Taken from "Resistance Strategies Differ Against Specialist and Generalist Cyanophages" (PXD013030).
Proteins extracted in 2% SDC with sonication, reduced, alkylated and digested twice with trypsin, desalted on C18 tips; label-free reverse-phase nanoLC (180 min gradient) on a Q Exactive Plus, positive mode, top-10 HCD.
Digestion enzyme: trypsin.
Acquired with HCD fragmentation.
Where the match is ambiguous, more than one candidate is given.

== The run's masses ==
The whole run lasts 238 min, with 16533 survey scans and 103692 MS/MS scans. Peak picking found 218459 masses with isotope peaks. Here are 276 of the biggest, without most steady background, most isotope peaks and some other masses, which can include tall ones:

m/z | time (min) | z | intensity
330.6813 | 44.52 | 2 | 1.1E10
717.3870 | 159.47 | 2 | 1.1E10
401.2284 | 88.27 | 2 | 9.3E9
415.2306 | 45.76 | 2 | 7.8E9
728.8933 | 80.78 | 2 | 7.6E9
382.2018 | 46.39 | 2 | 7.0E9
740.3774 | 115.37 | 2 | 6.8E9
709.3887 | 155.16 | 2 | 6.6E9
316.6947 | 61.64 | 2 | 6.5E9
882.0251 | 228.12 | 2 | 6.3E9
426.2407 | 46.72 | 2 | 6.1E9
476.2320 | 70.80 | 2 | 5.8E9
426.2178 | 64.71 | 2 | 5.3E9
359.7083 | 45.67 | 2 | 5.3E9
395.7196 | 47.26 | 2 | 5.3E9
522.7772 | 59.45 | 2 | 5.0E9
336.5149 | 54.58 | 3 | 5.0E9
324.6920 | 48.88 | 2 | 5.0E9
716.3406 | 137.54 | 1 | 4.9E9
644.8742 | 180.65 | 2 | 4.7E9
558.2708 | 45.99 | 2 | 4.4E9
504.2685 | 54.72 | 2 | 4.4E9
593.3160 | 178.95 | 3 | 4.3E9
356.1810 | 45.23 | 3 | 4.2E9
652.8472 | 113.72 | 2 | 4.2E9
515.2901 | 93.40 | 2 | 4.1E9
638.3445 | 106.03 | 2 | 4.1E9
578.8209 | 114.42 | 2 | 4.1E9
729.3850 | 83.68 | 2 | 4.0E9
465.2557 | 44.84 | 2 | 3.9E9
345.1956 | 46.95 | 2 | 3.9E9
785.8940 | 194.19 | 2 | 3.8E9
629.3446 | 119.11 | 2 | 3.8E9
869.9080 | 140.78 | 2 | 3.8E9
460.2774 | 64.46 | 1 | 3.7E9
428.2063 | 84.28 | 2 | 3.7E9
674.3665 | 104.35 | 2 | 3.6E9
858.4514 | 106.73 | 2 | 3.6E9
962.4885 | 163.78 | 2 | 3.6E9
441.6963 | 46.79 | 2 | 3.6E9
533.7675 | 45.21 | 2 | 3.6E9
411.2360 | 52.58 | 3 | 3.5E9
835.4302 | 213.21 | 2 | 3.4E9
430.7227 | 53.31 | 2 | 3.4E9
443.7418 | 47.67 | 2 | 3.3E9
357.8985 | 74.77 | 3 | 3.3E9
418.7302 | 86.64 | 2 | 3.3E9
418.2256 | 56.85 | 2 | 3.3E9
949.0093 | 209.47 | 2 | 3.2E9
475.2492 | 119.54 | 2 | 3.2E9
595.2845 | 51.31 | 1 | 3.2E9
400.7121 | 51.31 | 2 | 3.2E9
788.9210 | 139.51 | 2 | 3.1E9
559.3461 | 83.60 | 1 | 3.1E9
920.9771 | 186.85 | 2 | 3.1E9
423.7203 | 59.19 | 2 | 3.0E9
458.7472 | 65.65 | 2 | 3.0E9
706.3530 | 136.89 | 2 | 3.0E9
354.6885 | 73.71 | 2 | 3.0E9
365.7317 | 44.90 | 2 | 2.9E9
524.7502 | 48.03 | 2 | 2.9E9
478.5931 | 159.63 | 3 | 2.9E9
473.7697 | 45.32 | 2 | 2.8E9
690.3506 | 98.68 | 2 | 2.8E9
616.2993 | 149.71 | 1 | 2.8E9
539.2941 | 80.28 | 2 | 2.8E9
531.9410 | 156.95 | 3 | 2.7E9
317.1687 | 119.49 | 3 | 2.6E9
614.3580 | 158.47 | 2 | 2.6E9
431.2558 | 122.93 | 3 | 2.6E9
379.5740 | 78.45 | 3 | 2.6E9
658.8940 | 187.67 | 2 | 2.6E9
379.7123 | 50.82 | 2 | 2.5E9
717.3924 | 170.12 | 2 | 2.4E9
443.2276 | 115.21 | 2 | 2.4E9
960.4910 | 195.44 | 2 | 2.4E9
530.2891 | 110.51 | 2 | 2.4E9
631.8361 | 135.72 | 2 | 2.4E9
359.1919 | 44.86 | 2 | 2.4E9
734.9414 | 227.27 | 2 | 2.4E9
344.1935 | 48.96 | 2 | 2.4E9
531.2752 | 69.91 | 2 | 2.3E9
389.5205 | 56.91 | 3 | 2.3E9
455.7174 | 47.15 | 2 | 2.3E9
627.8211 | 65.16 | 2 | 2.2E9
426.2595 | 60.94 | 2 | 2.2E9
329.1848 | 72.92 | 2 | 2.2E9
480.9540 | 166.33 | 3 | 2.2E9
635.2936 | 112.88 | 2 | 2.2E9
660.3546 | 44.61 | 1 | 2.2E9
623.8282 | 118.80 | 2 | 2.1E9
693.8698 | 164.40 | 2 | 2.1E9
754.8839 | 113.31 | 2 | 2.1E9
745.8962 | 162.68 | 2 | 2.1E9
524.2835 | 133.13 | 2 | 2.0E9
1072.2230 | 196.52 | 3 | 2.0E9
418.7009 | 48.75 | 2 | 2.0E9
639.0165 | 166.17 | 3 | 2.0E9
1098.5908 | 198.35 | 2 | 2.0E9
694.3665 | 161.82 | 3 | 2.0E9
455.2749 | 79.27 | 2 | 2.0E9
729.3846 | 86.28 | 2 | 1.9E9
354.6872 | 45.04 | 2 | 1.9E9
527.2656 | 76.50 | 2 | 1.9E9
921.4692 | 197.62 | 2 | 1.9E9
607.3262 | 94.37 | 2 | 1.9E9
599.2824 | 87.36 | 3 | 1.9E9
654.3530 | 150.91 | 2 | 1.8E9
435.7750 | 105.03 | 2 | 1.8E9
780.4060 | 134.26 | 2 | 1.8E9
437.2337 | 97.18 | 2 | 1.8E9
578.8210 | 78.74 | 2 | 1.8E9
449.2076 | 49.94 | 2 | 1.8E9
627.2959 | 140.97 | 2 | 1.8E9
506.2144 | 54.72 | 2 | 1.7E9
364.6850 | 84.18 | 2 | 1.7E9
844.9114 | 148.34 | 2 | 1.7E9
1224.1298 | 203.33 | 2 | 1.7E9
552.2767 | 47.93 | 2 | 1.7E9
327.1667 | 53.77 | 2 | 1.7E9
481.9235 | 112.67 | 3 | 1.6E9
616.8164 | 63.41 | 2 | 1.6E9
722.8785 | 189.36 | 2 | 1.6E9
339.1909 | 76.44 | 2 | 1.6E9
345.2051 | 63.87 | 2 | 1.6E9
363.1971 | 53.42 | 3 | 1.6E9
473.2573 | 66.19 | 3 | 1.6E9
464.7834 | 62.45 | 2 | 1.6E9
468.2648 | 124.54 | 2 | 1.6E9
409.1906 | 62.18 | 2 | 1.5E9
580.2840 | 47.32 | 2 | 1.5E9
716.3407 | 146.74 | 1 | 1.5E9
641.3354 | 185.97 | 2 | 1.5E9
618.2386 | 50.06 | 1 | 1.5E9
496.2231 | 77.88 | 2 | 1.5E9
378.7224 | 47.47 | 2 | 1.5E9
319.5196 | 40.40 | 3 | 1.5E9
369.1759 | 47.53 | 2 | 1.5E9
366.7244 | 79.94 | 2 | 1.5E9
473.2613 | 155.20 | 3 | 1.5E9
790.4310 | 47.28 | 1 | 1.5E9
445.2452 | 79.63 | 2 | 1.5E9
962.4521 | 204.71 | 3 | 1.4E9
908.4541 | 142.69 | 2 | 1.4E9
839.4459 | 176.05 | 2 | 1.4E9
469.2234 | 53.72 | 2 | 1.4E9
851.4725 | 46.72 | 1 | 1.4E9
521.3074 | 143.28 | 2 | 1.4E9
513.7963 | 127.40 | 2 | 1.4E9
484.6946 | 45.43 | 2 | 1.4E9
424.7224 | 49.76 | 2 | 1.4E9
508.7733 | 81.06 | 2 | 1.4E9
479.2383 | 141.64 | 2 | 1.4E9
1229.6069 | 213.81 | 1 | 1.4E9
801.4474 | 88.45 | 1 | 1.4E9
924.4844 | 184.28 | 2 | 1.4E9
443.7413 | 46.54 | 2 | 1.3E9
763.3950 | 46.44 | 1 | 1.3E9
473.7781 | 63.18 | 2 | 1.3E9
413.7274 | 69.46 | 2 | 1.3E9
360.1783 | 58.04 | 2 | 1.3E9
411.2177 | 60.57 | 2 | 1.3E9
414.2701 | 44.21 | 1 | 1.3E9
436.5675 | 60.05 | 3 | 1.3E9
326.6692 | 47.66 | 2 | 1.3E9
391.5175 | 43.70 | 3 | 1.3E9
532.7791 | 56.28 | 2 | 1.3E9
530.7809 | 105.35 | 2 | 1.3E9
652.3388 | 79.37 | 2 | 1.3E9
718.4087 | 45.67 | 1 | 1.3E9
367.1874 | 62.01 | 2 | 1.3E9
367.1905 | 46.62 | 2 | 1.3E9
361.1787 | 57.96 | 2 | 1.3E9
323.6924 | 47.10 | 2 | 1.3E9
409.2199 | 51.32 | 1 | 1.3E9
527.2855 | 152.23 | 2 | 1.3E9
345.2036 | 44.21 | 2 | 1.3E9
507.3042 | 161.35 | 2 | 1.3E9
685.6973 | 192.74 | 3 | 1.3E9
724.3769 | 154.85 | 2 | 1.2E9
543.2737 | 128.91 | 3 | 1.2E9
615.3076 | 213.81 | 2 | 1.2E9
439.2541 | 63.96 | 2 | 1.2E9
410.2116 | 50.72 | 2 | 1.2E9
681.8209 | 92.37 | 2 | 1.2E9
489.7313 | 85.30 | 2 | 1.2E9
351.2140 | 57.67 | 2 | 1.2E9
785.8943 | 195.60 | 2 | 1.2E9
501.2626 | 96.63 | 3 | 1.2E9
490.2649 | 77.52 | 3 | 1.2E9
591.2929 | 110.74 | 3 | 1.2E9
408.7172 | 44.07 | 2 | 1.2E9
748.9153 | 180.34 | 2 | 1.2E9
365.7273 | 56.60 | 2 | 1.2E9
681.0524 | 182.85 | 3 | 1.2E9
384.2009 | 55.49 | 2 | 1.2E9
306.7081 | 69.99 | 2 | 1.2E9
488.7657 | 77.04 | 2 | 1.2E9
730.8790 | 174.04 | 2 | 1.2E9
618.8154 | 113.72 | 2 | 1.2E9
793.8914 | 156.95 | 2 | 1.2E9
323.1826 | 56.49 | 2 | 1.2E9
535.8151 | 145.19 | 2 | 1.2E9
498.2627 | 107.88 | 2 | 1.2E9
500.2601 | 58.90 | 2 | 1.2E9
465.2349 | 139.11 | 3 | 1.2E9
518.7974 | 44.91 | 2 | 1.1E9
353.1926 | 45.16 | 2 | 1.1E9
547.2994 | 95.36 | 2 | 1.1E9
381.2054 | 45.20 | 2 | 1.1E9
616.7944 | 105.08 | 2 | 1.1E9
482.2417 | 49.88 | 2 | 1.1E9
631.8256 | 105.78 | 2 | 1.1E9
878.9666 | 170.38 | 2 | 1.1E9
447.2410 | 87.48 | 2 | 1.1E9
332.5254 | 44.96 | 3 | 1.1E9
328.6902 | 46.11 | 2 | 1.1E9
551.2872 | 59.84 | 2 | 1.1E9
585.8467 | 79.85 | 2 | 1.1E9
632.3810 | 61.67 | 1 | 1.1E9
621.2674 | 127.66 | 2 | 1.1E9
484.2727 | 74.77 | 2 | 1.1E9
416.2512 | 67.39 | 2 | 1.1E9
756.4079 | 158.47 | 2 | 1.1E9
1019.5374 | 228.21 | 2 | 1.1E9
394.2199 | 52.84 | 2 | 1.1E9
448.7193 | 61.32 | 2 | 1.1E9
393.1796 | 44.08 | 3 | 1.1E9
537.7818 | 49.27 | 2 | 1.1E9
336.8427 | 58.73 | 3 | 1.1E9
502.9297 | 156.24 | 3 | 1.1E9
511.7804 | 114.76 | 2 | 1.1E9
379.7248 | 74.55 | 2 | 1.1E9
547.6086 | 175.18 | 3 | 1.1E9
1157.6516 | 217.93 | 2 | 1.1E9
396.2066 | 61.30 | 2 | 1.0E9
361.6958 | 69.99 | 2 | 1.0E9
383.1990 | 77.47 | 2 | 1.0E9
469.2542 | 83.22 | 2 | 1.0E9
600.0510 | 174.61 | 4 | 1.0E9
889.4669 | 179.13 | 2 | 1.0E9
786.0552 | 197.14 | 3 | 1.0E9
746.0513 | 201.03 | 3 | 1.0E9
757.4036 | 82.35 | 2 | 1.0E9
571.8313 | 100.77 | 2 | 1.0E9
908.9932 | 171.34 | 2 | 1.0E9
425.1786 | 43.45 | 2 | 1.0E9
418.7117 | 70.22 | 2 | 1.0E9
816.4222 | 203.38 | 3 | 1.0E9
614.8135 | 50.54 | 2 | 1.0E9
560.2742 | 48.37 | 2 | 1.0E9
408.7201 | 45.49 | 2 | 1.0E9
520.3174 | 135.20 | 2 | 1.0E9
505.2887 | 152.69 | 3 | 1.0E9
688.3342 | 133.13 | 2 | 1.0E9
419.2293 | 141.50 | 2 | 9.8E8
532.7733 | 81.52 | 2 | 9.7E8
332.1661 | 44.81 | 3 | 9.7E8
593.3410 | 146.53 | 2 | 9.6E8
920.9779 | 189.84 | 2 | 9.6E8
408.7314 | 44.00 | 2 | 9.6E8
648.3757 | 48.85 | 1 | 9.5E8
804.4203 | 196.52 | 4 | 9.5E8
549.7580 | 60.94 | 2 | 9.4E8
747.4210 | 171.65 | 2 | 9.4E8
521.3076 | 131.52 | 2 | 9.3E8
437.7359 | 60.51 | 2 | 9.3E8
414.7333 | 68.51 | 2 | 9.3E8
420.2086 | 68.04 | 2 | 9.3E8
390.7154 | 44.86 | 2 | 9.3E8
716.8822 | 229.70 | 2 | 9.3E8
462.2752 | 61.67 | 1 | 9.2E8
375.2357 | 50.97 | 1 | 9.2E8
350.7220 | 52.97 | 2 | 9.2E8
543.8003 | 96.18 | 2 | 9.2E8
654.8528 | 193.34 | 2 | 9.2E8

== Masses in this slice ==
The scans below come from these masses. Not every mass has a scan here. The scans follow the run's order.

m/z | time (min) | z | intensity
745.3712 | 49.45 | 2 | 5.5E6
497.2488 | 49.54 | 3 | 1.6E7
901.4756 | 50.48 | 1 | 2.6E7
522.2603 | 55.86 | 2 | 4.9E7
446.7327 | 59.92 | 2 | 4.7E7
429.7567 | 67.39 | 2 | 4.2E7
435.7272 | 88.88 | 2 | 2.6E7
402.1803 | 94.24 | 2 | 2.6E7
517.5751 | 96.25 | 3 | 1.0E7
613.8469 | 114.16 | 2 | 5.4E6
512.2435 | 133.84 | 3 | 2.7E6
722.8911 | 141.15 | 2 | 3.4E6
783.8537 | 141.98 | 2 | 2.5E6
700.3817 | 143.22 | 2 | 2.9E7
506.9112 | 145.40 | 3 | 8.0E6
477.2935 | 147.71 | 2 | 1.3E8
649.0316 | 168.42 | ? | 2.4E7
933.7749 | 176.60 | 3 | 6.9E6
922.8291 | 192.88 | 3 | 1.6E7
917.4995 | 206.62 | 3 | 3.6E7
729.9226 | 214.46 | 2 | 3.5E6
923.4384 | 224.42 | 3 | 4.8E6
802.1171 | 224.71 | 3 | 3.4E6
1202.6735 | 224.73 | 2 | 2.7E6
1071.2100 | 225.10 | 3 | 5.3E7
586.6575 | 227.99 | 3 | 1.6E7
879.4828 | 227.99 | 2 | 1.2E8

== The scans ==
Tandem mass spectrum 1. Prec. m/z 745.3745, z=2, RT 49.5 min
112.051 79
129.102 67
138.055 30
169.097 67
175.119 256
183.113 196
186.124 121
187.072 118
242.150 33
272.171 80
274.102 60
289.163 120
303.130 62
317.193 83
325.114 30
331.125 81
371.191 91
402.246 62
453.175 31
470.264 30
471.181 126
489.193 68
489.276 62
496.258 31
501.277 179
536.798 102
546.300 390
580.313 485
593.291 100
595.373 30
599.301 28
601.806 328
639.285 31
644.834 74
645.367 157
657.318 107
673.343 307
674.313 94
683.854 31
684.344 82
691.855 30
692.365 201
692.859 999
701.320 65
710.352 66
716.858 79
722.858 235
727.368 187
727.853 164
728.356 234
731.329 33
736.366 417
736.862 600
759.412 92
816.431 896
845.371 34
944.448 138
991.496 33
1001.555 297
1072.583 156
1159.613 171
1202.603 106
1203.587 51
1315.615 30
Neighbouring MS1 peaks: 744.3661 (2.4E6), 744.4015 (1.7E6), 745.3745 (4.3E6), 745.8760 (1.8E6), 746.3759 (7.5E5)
Shortlist:
1. GSGESAK(cam)GNVGSINR (90%)
Explained peaks:
175.12 y(1)
187.07 int. GE
274.10 int. SGE
289.16 y(2)
303.13 a(4)
331.13 b(4)
402.25 y(3)
471.18 b(6)-H2O
489.19 b(6)
489.28 y(4)
501.28 y(9)++
536.80 y(10)++
546.30 y(5)
580.31 y(11)++
644.83 y(12)++
645.37 y(6)
673.34 y(13)++
674.31 b(7)
716.86 y(14)++
731.33 b(8)
736.37 p-H2O++
736.86 p-NH3++
759.41 y(7)
816.43 y(8)
845.37 b(9)
944.45 b(10)
1001.56 y(9)
1072.58 y(10)
1159.61 y(11)
1315.62 b(14)

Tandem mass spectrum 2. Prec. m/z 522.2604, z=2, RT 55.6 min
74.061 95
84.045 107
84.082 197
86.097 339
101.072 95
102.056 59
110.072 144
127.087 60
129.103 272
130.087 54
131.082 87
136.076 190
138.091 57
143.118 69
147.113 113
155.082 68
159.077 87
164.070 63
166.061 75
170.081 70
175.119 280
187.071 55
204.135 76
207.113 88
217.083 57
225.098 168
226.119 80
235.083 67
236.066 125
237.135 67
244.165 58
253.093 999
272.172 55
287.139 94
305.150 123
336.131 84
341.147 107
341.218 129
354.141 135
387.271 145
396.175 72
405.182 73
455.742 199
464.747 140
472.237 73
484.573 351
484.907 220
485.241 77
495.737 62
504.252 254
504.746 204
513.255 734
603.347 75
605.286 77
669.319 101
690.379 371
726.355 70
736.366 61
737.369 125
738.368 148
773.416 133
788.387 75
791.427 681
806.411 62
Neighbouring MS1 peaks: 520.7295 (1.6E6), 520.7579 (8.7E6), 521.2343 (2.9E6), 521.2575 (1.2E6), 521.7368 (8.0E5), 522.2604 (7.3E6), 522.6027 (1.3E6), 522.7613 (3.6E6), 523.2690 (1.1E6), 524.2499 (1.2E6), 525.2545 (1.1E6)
Shortlist:
1. DHTSTDLVR (99%)
Explained peaks:
74.06 T immonium
86.10 L/I immonium
110.07 H immonium
175.12 y(1)
217.08 int. TD
225.10 a(2)
235.08 b(2)-H2O
253.09 b(2)
336.13 b(3)-H2O
354.14 b(3)
387.27 y(3)
455.74 y(8)-H2O++
464.75 y(8)++
513.26 p-H2O++
603.35 y(5)
690.38 y(6)
773.42 y(7)-H2O
791.43 y(7)

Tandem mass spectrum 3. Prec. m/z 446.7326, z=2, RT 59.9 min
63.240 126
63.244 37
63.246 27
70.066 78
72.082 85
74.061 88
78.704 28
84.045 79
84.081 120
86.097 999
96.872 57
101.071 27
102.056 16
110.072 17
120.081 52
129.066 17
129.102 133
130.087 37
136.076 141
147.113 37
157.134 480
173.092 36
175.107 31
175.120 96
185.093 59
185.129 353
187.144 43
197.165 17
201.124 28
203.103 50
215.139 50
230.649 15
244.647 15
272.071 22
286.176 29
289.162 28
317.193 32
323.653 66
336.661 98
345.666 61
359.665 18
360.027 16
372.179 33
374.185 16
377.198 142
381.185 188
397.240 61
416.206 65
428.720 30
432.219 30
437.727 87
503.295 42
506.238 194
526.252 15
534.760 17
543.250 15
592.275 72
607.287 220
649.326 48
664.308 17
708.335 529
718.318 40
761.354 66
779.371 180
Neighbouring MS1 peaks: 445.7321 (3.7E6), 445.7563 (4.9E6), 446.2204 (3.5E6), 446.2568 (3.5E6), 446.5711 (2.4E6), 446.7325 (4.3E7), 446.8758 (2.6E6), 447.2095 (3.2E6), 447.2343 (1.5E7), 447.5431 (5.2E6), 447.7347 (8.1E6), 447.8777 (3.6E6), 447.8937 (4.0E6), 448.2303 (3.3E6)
Shortlist:
1. LATTEAMR (99%)
Explained peaks:
74.06 T immonium
84.05 E-H2O immonium
86.10 L/I immonium
102.06 E immonium
157.13 a(2)
173.09 int. AT
175.11 int. TT-CO
175.12 y(1)
185.09 int. TT-H2O
185.13 b(2)
203.10 int. TT
286.18 b(3)
345.67 y(6)-H2O++
377.20 y(3)
381.19 y(7)-H2O++
437.73 p-H2O++
506.24 y(4)
607.29 y(5)
708.34 y(6)
761.35 y(7)-H2O
779.37 y(7)

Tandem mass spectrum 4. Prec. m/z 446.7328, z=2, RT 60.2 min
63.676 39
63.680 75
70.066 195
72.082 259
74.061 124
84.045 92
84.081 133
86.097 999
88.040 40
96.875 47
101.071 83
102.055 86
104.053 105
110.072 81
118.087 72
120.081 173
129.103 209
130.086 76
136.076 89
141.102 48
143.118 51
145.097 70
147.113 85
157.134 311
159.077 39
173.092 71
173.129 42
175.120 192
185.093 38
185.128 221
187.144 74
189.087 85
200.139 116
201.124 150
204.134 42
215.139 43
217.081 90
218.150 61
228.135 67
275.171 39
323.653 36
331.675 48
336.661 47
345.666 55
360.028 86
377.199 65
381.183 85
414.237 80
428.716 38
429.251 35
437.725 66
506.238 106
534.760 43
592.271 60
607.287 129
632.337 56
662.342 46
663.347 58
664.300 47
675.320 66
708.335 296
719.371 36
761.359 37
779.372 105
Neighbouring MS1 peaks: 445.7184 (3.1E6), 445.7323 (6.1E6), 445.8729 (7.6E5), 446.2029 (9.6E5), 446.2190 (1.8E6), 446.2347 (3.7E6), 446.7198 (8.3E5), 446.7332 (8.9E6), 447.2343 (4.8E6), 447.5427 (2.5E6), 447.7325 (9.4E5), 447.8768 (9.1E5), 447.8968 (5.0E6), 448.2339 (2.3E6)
Same precursor as scan 3 and at about the same time. Shared peaks include scan 3's b(2), y(1), y(3), y(4), y(5), y(6) and y(7).
Shortlist:
1. LATTEAMR (99%)
Explained peaks:
74.06 T immonium
84.05 E-H2O immonium
86.10 L/I immonium
102.06 E immonium
104.05 M immonium
145.10 int. AT-CO
157.13 a(2)
173.09 int. AT
175.12 y(1)
185.13 b(2)
345.67 y(6)-H2O++
377.20 y(3)
381.18 y(7)-H2O++
437.73 p-H2O++
506.24 y(4)
607.29 y(5)
708.34 y(6)
761.36 y(7)-H2O
779.37 y(7)

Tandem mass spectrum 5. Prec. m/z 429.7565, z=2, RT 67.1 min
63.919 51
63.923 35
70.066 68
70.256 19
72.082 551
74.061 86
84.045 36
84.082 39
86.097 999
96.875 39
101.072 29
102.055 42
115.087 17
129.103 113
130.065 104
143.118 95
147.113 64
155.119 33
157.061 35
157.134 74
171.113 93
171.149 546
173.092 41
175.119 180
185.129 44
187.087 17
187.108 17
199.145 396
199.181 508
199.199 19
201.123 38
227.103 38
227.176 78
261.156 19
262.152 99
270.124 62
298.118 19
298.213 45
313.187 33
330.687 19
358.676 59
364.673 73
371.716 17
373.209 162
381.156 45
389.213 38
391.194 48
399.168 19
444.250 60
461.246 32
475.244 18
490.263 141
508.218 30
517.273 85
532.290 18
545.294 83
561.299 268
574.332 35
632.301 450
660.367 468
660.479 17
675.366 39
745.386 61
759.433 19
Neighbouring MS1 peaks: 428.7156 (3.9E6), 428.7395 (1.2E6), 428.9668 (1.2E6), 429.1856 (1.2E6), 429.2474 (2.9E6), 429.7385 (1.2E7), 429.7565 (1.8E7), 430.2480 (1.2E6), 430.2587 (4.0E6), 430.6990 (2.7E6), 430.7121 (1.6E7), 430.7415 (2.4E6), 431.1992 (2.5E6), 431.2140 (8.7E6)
Shortlist:
1. VVVAVESR (99%)
Explained peaks:
72.08 V immonium
84.05 E-H2O immonium
102.06 E immonium
171.15 a(2)
175.12 y(1)
199.15 b(2)
262.15 y(2)
298.21 b(3)
330.69 y(6)++
391.19 y(3)
490.26 y(4)
561.30 y(5)
660.37 y(6)
759.43 y(7)

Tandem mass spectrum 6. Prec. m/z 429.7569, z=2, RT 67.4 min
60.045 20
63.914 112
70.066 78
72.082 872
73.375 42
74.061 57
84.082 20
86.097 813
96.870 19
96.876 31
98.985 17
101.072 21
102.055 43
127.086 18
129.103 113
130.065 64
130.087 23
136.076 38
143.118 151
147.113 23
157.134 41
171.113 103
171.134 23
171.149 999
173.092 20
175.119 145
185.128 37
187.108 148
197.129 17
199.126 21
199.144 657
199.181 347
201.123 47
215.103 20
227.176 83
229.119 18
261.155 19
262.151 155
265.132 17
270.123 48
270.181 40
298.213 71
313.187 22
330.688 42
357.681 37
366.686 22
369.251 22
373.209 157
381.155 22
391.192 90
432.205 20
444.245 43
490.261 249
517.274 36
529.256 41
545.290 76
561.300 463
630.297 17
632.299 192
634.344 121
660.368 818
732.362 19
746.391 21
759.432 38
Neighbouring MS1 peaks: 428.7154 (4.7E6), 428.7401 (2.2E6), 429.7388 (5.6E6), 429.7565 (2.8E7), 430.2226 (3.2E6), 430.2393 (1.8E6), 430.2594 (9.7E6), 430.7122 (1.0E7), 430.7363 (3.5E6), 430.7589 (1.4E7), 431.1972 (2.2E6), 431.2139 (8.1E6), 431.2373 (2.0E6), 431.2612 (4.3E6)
The same precursor as scan 5 and at about the same time. Shared peaks include scan 5's y(1), y(2), y(3), y(4), y(5), y(6), y(6)++ and y(7).
Shortlist:
1. VVVAVESR (99%)
Explained peaks:
60.05 S immonium
72.08 V immonium
102.06 E immonium
143.12 int. VA-CO
171.11 int. VA
171.15 a(2)
175.12 y(1)
199.14 b(2)
201.12 int. VE-CO
229.12 int. VE
262.15 y(2)
270.18 int. VVA
298.21 b(3)
330.69 y(6)++
369.25 b(4)
391.19 y(3)
490.26 y(4)
561.30 y(5)
660.37 y(6)
759.43 y(7)

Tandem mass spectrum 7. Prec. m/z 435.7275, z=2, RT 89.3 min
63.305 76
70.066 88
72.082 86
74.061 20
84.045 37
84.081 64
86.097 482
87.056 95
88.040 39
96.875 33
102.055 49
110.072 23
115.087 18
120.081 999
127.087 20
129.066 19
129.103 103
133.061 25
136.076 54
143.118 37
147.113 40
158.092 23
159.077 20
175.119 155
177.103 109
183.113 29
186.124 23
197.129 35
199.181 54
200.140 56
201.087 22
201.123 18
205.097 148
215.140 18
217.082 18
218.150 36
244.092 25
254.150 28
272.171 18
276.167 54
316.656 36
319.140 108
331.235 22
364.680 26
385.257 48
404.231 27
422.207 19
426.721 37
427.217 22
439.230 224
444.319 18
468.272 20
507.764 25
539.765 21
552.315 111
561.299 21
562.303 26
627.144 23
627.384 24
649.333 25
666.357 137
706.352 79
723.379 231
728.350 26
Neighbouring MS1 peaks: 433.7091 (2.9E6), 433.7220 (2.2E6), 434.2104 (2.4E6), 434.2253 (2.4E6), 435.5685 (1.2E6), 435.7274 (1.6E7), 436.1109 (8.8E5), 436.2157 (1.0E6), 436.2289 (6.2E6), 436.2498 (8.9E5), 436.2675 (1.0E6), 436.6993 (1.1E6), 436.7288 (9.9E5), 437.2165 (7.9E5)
Shortlist: unknown

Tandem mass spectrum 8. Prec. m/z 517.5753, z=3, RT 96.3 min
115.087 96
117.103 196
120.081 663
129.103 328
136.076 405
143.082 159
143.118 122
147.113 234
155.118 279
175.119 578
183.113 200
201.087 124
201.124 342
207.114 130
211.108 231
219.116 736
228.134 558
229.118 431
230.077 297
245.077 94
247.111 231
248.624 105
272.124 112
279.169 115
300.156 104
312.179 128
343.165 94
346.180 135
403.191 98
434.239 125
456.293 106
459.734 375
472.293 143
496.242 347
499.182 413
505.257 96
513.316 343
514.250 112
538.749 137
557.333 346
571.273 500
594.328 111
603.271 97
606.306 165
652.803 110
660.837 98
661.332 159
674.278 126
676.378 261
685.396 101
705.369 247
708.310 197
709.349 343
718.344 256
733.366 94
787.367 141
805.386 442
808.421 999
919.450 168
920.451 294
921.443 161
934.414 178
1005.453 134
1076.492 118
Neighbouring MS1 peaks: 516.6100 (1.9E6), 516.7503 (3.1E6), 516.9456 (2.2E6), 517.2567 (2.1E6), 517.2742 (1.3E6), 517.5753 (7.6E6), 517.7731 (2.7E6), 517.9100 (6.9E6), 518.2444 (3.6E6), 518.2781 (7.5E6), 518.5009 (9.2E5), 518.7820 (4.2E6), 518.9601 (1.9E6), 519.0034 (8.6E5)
Shortlist:
1. M(ox)VVEAAESFGW(ox)HR (90%)
Explained peaks:
120.08 F immonium
175.12 y(1)
183.11 b(2)-CH4SO
219.12 a(2)
247.11 b(2)
272.12 int. EAA
300.16 int. VEA
312.18 y(2)
346.18 b(3)
403.19 y(6)++
496.24 y(3)-H2O
514.25 y(3)
538.75 y(9)++
571.27 y(4)
603.27 y(10)++
652.80 y(11)++
718.34 y(5)
787.37 y(6)-H2O
934.41 y(7)
1005.45 y(8)
1076.49 y(9)

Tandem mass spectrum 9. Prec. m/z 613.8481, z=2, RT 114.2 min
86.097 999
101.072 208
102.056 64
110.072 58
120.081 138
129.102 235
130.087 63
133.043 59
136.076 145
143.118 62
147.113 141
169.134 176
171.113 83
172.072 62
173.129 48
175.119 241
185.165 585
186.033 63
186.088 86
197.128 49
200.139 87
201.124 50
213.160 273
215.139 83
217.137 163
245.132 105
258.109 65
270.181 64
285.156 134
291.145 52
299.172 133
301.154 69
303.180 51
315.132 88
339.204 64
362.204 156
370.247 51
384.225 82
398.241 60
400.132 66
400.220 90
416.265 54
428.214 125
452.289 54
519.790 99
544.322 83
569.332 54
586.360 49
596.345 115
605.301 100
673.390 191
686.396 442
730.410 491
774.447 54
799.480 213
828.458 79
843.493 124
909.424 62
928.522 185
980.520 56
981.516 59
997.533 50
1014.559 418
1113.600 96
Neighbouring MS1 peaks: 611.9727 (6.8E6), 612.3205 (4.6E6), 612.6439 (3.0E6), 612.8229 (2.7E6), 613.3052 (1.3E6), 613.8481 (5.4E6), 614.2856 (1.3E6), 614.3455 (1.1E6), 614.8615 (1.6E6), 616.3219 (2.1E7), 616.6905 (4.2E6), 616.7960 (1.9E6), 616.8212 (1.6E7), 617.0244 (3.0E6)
Shortlist:
1. IGQEIAAQLQR (99%)
Explained peaks:
86.10 L/I immonium
101.07 Q immonium
102.06 E immonium
143.12 a(2)
171.11 b(2)
175.12 y(1)
299.17 b(3)
303.18 y(2)
315.13 int. GQE
384.23 int. IAAQ
400.22 a(4)
416.27 y(3)
428.21 b(4)
519.79 y(9)-H2O++
544.32 y(4)
686.40 y(6)
799.48 y(7)
928.52 y(8)
1113.60 y(10)

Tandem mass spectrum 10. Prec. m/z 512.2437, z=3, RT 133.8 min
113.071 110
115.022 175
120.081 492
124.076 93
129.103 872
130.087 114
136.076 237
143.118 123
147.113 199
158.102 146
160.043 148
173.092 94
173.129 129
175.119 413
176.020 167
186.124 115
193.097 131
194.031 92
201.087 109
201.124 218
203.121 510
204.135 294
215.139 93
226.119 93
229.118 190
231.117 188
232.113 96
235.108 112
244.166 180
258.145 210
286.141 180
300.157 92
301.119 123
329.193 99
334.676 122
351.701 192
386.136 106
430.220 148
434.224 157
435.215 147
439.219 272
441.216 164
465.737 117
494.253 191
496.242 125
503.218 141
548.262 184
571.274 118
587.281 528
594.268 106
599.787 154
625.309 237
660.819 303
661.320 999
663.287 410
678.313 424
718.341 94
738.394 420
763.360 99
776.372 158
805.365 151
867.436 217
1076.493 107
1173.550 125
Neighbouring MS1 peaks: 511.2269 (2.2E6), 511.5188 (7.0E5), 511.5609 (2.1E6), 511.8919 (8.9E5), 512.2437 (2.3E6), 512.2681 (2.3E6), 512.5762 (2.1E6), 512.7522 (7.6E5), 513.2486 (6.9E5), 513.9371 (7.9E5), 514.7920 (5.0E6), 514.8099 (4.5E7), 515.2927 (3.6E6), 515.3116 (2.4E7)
Compared with scan 8, this peptide measures about 15.99 Da lighter. Shared peaks include scan 8's y(1), y(4), y(5) and y(9). Moved by the same mass: that scan's b(2) to 231.12.
Shortlist:
1. MVVEAAESFGW(ox)HR (65%)
2. MVVEAAESFGWH(ox)R (10%)
Explained peaks for the first candidate:
120.08 F immonium
175.12 y(1)
203.12 a(2)
231.12 b(2)
286.14 y(4)++
441.22 b(4)-H2O
496.24 y(3)-H2O
571.27 y(4)
594.27 y(10)-H2O++
718.34 y(5)
1076.49 y(9)

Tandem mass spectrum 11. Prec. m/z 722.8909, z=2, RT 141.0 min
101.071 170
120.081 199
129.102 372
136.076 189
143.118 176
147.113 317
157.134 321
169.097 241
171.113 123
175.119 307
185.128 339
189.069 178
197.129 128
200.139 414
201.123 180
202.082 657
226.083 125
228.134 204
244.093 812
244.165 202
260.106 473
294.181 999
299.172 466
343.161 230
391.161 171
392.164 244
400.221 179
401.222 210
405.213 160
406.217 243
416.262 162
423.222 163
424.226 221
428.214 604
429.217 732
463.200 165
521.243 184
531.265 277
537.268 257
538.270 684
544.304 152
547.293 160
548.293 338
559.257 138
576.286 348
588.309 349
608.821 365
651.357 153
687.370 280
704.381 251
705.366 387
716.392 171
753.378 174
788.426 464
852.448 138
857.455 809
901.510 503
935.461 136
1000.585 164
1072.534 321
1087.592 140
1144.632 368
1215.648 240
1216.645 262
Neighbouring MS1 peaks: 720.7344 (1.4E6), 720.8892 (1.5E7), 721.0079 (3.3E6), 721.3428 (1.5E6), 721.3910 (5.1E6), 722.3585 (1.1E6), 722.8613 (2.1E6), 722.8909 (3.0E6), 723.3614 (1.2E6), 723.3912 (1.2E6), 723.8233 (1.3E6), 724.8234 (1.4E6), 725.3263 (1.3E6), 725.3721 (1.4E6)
Shortlist:
1. SNVGSVLTVGDGIAR (99%)
Explained peaks:
175.12 y(1)
202.08 b(2)
416.26 y(4)
544.30 y(11)++
588.31 y(6)
788.43 y(8)
901.51 y(9)
1000.59 y(10)
1144.63 y(12)

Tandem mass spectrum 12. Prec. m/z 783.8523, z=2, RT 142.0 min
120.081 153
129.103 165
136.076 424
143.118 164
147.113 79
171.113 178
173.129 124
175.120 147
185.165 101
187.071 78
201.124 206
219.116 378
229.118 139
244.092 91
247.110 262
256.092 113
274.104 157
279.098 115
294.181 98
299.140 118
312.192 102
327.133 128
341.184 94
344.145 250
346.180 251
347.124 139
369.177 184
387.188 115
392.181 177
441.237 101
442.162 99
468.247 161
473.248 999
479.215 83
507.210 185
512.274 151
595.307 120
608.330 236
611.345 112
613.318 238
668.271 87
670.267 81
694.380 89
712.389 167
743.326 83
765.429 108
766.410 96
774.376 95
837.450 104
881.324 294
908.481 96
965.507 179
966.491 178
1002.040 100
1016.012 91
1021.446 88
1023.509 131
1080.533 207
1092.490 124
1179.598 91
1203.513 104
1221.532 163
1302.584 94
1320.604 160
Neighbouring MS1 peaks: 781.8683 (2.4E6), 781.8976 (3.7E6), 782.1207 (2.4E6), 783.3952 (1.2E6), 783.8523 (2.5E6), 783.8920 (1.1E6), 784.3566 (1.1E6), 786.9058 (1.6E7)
Shortlist:
1. M(ox)VVEAAESFGW(diox)HR (35%)
Explained peaks:
120.08 F immonium
175.12 y(1)
219.12 a(2)
247.11 b(2)
346.18 b(3)
1021.45 y(8)
1092.49 y(9)
1203.51 y(10)-H2O
1221.53 y(10)
1302.58 y(11)-H2O
1320.60 y(11)

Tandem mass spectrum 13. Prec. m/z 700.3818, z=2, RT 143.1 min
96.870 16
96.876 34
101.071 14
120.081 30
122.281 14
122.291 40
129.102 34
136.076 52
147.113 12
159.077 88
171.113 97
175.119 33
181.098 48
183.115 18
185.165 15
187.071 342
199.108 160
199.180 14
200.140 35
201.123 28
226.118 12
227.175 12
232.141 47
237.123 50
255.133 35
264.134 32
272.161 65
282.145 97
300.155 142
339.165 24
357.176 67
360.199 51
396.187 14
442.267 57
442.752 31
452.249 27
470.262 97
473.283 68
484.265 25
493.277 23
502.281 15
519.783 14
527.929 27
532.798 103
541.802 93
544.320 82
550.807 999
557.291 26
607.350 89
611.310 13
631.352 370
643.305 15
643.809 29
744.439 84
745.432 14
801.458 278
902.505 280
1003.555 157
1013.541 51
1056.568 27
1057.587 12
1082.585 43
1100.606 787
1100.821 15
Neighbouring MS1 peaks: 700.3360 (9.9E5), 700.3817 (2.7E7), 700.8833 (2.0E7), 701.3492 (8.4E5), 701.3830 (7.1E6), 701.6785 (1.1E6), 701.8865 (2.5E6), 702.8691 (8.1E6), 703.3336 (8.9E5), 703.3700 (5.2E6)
Shortlist:
1. DALPTTGISALQGR (99%)
Explained peaks:
101.07 Q immonium
159.08 a(2)
171.11 int. GI
175.12 y(1)
181.10 int. PT-H2O
183.12 int. IS-H2O
187.07 b(2)
199.11 int. PT
201.12 int. IS
232.14 y(2)
272.16 a(3)
282.15 b(3)-H2O
300.16 b(3)
357.18 int. PTTG
360.20 y(3)
442.75 y(9)-H2O++
470.26 int. PTTGI
473.28 y(4)
493.28 y(10)-H2O++
502.28 y(10)++
541.80 y(11)-H2O++
544.32 y(5)
550.81 y(11)++
557.29 int. PTTGIS
607.35 y(12)++
631.35 y(6)
744.44 y(7)
801.46 y(8)
902.51 y(9)
1003.56 y(10)
1100.61 y(11)

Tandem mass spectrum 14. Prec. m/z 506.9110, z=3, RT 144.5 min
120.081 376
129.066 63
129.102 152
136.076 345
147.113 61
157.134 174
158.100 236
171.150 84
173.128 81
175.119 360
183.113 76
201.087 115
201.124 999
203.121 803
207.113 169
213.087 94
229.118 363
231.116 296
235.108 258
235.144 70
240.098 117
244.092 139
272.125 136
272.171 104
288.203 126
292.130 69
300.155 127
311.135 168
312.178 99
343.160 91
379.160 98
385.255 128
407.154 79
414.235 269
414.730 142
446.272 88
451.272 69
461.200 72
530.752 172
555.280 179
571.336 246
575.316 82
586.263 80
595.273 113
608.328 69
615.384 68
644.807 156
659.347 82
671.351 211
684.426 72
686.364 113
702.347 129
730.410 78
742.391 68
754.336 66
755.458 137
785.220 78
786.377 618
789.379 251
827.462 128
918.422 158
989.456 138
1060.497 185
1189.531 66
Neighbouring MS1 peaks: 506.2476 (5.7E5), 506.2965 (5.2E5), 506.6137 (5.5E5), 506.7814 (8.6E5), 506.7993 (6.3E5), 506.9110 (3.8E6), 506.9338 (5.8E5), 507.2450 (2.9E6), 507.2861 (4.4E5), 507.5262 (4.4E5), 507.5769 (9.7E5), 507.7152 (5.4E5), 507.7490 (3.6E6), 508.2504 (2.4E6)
Shortlist:
1. MVVEAAESFGWHR (99%)
Explained peaks:
120.08 F immonium
175.12 y(1)
203.12 a(2)
231.12 b(2)
272.13 int. EAA
292.13 int. SFG
300.16 int. VEA
312.18 y(2)
343.16 y(5)-NH3++
530.75 y(9)++
555.28 y(4)
586.26 y(10)-H2O++
595.27 y(10)++
644.81 y(11)++
702.35 y(5)
789.38 y(6)
918.42 y(7)
989.46 y(8)
1060.50 y(9)
1189.53 y(10)

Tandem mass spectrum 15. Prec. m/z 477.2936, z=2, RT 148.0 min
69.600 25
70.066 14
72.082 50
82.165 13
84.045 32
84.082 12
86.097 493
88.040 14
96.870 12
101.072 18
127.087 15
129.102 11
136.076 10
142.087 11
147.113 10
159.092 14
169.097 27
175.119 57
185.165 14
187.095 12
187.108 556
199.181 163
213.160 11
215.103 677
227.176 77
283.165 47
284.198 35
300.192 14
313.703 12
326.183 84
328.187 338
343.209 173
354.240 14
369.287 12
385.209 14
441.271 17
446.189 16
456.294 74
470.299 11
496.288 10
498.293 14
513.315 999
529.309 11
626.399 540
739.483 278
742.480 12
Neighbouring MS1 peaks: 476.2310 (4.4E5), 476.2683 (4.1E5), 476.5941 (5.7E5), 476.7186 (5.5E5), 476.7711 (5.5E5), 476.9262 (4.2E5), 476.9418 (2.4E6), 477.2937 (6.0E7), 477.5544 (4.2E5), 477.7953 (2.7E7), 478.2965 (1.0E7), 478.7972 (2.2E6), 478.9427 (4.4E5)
Shortlist:
1. DVLLGLPAR (99%)
Explained peaks:
70.07 P immonium
72.08 V immonium
86.10 L/I immonium
88.04 a(1)
169.10 int. PA
175.12 y(1)
185.17 int. VL-CO
187.11 a(2)
199.18 int. LL-CO
213.16 int. VL
215.10 b(2)
227.18 int. LL
284.20 int. LLG
300.19 a(3)
313.70 y(6)++
326.18 y(3)-NH3
328.19 b(3)
343.21 y(3)
441.27 b(4)
456.29 y(4)
470.30 a(5)
496.29 y(5)-NH3
498.29 b(5)
513.32 y(5)
626.40 y(6)
739.48 y(7)

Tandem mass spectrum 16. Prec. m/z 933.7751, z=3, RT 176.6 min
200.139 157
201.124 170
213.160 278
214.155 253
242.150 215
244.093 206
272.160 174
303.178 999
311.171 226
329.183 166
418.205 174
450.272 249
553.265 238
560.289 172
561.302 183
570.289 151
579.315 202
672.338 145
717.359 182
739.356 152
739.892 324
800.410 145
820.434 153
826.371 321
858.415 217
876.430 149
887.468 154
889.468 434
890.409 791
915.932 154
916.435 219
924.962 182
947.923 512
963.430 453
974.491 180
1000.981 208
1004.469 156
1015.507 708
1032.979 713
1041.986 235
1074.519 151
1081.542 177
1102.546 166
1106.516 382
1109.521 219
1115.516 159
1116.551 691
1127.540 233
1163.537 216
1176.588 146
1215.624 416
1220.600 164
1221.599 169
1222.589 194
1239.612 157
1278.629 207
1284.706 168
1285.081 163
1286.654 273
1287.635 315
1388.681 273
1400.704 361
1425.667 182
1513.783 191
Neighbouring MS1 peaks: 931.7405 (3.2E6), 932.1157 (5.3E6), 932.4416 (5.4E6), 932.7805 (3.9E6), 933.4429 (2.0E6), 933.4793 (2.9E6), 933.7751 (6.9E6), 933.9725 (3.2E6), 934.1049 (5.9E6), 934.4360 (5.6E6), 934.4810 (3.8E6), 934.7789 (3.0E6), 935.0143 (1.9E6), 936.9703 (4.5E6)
Shortlist:
1. VLDQNFGLDW(ox)GLM(ox)TTIHSYTGDQR (35%)
Explained peaks:
213.16 b(2)
303.18 y(2)
418.21 y(3)
553.27 b(5)-NH3
570.29 b(5)
717.36 b(6)
826.37 y(7)
887.47 b(8)
890.41 y(15)-H2O++
947.92 y(16)-H2O++
963.43 y(8)
1004.47 y(17)-H2O++
1032.98 y(18)-H2O++
1041.99 y(18)++
1106.52 y(19)-H2O++
1115.52 y(19)++
1163.54 y(20)-H2O++
1285.08 y(22)-H2O++

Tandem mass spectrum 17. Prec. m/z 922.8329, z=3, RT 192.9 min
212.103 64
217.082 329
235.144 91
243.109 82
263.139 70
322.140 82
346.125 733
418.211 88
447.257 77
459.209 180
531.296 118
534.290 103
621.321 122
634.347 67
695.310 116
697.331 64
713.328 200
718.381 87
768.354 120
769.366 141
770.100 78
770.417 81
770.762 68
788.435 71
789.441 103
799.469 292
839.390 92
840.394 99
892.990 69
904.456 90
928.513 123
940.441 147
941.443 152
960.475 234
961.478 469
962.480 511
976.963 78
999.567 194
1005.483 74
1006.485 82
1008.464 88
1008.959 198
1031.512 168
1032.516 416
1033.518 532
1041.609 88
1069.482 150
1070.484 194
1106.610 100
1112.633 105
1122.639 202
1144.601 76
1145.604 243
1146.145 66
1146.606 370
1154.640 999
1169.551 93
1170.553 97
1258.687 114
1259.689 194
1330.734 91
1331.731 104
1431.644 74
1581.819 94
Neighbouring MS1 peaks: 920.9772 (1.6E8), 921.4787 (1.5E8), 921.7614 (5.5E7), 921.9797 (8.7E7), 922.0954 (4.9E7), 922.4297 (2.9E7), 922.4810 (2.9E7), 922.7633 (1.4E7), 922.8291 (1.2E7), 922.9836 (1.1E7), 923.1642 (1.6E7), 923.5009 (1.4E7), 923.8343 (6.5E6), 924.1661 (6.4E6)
Shortlist:
1. TDELPNVTLRPGM(ox)TLAIEPILNAGSK (90%)
Explained peaks:
217.08 b(2)
243.11 int. NAG
346.13 b(3)
459.21 b(4)
769.37 b(7)
799.47 y(8)
928.51 y(9)
999.57 y(19)++
1112.63 y(11)
1122.64 y(22)-CH4SO++
1154.64 y(22)++

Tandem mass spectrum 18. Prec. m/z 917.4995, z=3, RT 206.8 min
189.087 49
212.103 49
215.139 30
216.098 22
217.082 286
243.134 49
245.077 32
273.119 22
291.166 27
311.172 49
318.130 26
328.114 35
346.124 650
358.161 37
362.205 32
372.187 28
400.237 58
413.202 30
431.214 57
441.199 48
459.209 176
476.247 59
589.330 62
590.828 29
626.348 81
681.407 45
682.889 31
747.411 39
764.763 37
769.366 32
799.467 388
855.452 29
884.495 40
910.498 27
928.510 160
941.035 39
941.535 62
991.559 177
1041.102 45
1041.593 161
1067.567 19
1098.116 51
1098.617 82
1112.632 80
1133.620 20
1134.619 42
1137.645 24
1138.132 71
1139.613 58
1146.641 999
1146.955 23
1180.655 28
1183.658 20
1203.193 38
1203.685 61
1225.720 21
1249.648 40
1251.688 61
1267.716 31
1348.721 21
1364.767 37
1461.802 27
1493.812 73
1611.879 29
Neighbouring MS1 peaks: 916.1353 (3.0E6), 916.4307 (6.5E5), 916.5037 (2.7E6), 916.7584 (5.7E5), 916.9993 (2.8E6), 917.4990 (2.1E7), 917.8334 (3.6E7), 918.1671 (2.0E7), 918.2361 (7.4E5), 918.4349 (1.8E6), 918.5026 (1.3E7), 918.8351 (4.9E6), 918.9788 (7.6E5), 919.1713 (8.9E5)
Compared with scan 17, the neutral mass is about 16.00 Da lighter. The peaks in common include scan 17's b(2), b(3), b(4), b(7), y(8), y(9) and y(11). Moved by the same mass, divided by the ion's charge: scan 17's y(19)++ to 991.56, y(22)++ to 1146.64.
Shortlist:
1. TDELPNVTLRPGMTLAIEPILNAGSK (99%)
Explained peaks:
189.09 a(2)
212.10 int. PN
215.14 int. TL
216.10 int. AGS
217.08 b(2)
243.13 int. EL
245.08 int. DE
291.17 y(3)
311.17 int. PNV
318.13 a(3)
328.11 b(3)-H2O
346.12 b(3)
358.16 int. DEL
362.21 y(4)
400.24 y(8)++
431.21 a(4)
441.20 b(4)-H2O
459.21 b(4)
476.25 y(5)
589.33 y(6)
681.41 int. PNVTLR
769.37 b(7)
799.47 y(8)
855.45 b(16)++
884.50 y(17)++
910.50 y(9)-H2O
928.51 y(9)
941.04 y(18)++
941.54 y(18)++ M+1
991.56 y(19)++
1041.10 y(20)++
1041.59 y(10)
1098.12 y(21)++
1098.62 y(21)++ M+1
1112.63 y(11)
1137.65 y(22)-H2O++
1138.13 b(21)++
1139.61 b(10)
1146.64 y(22)++
1203.19 y(23)++
1203.69 y(23)++ M+1
1225.72 y(12)
1267.72 y(24)++
1611.88 y(16)

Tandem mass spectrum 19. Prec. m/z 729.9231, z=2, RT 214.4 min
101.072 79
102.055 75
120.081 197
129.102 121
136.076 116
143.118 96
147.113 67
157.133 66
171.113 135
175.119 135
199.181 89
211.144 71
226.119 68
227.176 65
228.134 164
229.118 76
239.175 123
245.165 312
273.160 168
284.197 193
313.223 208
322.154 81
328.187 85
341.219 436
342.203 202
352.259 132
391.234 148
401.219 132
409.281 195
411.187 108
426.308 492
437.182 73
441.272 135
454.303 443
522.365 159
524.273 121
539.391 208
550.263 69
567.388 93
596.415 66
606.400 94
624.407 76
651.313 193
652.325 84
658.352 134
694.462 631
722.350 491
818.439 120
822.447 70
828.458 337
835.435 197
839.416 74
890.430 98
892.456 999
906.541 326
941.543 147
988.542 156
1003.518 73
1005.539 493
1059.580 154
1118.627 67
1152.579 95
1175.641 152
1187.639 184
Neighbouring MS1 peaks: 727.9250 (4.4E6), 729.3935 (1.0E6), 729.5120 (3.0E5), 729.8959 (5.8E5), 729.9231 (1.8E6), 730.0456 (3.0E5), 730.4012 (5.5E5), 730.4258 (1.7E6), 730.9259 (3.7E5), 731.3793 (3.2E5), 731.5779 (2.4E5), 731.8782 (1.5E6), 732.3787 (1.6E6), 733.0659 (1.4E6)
Shortlist:
1. LGLGLLGIATLDRM(ox) (99%)
Explained peaks:
102.06 y(1)-CH4SO
143.12 a(2)
171.11 b(2)
228.13 int. GLG
284.20 b(3)
313.22 a(4)
322.15 y(2)
341.22 b(4)
426.31 a(5)
437.18 y(3)
454.30 b(5)
539.39 a(6)
550.26 y(4)
567.39 b(6)
596.42 a(7)
606.40 b(7)-H2O
624.41 b(7)
651.31 y(5)
658.35 y(6)-CH4SO
722.35 y(6)
828.46 y(8)-CH4SO
835.44 y(7)
892.46 y(8)
941.54 y(9)-CH4SO
1005.54 y(9)
1118.63 y(10)
1175.64 y(11)

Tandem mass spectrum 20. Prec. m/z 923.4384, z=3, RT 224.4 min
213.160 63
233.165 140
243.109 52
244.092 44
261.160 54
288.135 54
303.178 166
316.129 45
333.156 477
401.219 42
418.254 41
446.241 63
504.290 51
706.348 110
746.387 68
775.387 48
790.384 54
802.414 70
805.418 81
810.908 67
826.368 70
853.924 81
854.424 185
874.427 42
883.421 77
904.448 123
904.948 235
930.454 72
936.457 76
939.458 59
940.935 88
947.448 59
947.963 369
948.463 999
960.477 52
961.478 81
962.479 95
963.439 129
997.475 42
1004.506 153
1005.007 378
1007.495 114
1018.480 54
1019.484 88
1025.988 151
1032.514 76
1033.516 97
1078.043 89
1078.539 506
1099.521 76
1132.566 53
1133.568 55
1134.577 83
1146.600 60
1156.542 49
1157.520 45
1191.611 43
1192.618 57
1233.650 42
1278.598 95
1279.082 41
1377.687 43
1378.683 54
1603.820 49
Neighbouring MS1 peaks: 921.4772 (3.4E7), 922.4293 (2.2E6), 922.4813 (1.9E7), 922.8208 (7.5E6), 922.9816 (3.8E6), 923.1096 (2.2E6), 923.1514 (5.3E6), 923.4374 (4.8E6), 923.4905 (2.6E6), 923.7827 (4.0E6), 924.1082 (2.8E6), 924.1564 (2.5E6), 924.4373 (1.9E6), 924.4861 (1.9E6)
Shortlist:
1. VLDQ(deam)NFGLDWGLMTTIHSYTGDQR (55%)
2. VLDQN(deam)FGLDWGLMTTIHSYTGDQR (25%)
3. VLDQNFGLDWGLMTTIHSYTGDQR picked at isotope +1 (10%)
Explained peaks for the first candidate:
213.16 b(2)
303.18 y(2)
790.38 y(14)++
826.37 y(7)
883.42 y(15)++
940.94 y(16)++
997.48 y(17)++
1025.99 y(18)++
1099.52 y(19)++
1156.54 y(20)++
1278.60 y(11)

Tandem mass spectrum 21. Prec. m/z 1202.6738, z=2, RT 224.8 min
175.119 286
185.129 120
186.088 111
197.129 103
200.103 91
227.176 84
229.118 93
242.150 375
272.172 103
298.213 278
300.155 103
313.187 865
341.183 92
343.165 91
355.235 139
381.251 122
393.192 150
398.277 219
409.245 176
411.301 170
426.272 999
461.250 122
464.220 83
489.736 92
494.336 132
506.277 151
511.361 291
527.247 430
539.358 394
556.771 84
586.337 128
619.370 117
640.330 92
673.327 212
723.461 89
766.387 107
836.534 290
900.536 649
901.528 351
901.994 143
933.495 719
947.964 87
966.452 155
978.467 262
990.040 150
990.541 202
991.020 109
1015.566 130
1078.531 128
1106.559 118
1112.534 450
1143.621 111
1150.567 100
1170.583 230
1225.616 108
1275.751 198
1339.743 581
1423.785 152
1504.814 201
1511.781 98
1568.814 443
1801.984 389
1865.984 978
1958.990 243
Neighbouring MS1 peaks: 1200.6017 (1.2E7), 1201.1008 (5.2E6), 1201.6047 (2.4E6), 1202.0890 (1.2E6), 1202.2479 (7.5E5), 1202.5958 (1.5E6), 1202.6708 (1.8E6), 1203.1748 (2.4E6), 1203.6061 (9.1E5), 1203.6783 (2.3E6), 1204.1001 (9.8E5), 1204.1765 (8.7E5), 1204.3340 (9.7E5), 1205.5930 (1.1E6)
Shortlist:
1. LQALLPSIGGDPVQDPALLLAM(ox)R (99%)
Explained peaks:
175.12 y(1)
185.13 int. AL
197.13 int. PV
200.10 int. QA
227.18 int. LL
242.15 b(2)
298.21 int. ALL
313.19 b(3)
343.17 int. VQD
393.19 y(3)
398.28 a(4)
409.25 b(4)-NH3
411.30 int. ALLL
426.27 b(4)
506.28 y(4)
511.36 a(5)
527.25 int. PSIGGD
539.36 b(5)
836.53 y(8)-CH4SO
900.54 y(8)
933.50 y(18)++
990.04 y(19)++
990.54 y(19)++ M+1
1015.57 y(9)
1143.62 y(10)
1275.75 y(12)-CH4SO
1339.74 y(12)
1504.81 b(15)
1511.78 y(14)
1568.81 y(15)
1801.98 y(18)-CH4SO
1865.98 y(18)

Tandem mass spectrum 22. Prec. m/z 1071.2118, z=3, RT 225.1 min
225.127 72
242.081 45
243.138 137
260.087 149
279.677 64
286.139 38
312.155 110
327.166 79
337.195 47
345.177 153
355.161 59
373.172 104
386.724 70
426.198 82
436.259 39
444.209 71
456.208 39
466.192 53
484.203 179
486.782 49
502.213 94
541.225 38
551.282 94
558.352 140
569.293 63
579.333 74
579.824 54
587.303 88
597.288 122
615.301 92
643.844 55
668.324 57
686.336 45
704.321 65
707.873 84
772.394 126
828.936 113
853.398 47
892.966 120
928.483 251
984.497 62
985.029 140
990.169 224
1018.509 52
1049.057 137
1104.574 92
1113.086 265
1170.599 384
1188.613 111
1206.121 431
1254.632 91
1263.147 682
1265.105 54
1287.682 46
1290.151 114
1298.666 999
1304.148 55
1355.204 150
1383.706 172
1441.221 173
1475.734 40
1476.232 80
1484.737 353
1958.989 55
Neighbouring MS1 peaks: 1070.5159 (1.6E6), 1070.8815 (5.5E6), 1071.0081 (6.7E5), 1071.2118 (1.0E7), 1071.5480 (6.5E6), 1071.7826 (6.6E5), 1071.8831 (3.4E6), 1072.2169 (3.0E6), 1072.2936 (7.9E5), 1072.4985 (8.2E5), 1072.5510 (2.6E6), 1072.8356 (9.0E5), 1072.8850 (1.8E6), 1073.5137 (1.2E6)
Shortlist:
1. EISN(deam)GIANADQQLAQLEQEGQTVVDQVRR picked at isotope +1 (90%)
Explained peaks:
260.09 int. SN(deam)G
279.68 y(4)++
286.14 int. N(deam)GI
312.16 b(3)-H2O
337.20 y(5)++
373.17 int. ISN(deam)G
386.72 y(6)++
436.26 y(7)++
484.20 b(5)-H2O
486.78 y(8)++
502.21 b(5)
558.35 y(4)
587.30 a(6)
597.29 b(6)-H2O
615.30 b(6)
643.84 y(11)++
668.32 b(7)-H2O
686.34 b(7)
707.87 y(12)++
772.39 y(13)++
828.94 y(14)++
853.40 b(9)-H2O
892.97 y(15)++
928.48 y(16)++
985.03 y(17)++
990.17 y(27)+++
1049.06 y(18)++
1104.57 y(19)-NH3++
1113.09 y(19)++
1170.60 y(20)++
1206.12 y(21)++
1254.63 y(22)-NH3++
1263.15 y(22)++
1290.15 y(23)-NH3++
1298.67 y(23)++
1355.20 y(24)++
1383.71 y(25)++
1441.22 y(26)++
1475.73 y(27)-H2O++
1476.23 y(27)-NH3++
1484.74 y(27)++

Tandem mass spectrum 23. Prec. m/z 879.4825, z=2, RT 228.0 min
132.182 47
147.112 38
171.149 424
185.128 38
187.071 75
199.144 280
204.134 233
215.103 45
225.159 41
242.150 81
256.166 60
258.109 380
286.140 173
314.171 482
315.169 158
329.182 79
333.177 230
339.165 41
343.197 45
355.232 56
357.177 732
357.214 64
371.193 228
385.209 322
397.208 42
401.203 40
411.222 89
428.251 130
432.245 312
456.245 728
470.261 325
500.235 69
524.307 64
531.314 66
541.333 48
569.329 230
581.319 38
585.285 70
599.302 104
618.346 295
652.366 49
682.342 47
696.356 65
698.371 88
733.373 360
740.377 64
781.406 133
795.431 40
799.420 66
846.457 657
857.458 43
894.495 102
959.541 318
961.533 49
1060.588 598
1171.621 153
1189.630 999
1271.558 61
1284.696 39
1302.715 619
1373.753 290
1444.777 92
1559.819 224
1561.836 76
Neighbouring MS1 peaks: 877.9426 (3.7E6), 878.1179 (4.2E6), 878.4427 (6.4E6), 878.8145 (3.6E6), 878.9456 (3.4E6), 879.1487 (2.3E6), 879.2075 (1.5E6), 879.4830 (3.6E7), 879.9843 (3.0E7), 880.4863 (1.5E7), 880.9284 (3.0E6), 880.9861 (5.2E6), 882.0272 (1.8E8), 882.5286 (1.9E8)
Shortlist:
1. VVDAAIETIIDSVVEGK (99%)
Explained peaks:
147.11 y(1)
171.15 a(2)
185.13 int. AI
187.07 int. DA
199.14 b(2)
204.13 y(2)
215.10 int. VD
256.17 int. AAI
258.11 int. DAA
286.14 int. VDA
314.17 b(3)
315.17 y(3)-H2O
333.18 y(3)
357.18 int. VDAA
357.21 a(4)
371.19 int. DAAI
385.21 b(4)
401.20 int. DSVV
428.25 a(5)
432.25 y(4)
456.25 b(5)
531.31 y(5)
541.33 a(6)
569.33 b(6)
618.35 y(6)
698.37 b(7)
733.37 y(7)
781.41 b(8)-H2O
799.42 b(8)
846.46 y(8)
894.50 b(9)-H2O
959.54 y(9)
1060.59 y(10)
1171.62 y(11)-H2O
1189.63 y(11)
1284.70 y(12)-H2O
1302.72 y(12)
1373.75 y(13)
1444.78 y(14)
1559.82 y(15)

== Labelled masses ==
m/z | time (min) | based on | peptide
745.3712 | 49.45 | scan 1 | GSGESAK(cam)GNVGSINR
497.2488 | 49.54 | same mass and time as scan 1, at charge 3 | GSGESAK(cam)GNVGSINR
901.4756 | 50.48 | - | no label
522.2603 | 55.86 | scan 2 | DHTSTDLVR
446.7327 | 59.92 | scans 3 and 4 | LATTEAMR
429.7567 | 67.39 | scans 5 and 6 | VVVAVESR
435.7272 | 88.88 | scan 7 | no label
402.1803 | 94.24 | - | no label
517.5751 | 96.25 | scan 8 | M(ox)VVEAAESFGW(ox)HR
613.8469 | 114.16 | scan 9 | IGQEIAAQLQR
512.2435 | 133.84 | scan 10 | MVVEAAESFGW(ox)HR (uncertain)
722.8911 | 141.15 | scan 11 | SNVGSVLTVGDGIAR
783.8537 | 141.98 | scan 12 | M(ox)VVEAAESFGW(diox)HR (only a guess)
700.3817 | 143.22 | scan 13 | DALPTTGISALQGR
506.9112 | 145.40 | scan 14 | MVVEAAESFGWHR
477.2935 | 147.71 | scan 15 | DVLLGLPAR
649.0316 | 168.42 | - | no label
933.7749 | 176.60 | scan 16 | VLDQNFGLDW(ox)GLM(ox)TTIHSYTGDQR (only a guess)
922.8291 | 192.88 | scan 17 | TDELPNVTLRPGM(ox)TLAIEPILNAGSK
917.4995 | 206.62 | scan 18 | TDELPNVTLRPGMTLAIEPILNAGSK
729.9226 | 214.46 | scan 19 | LGLGLLGIATLDRM(ox)
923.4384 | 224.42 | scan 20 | VLDQ(deam)NFGLDWGLMTTIHSYTGDQR (uncertain)
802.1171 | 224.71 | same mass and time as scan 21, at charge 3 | LQALLPSIGGDPVQDPALLLAM(ox)R
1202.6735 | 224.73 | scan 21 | LQALLPSIGGDPVQDPALLLAM(ox)R
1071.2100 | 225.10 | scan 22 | EISN(deam)GIANADQQLAQLEQEGQTVVDQVRR picked at isotope +1
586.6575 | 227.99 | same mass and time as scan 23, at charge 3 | VVDAAIETIIDSVVEGK
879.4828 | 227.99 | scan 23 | VVDAAIETIIDSVVEGK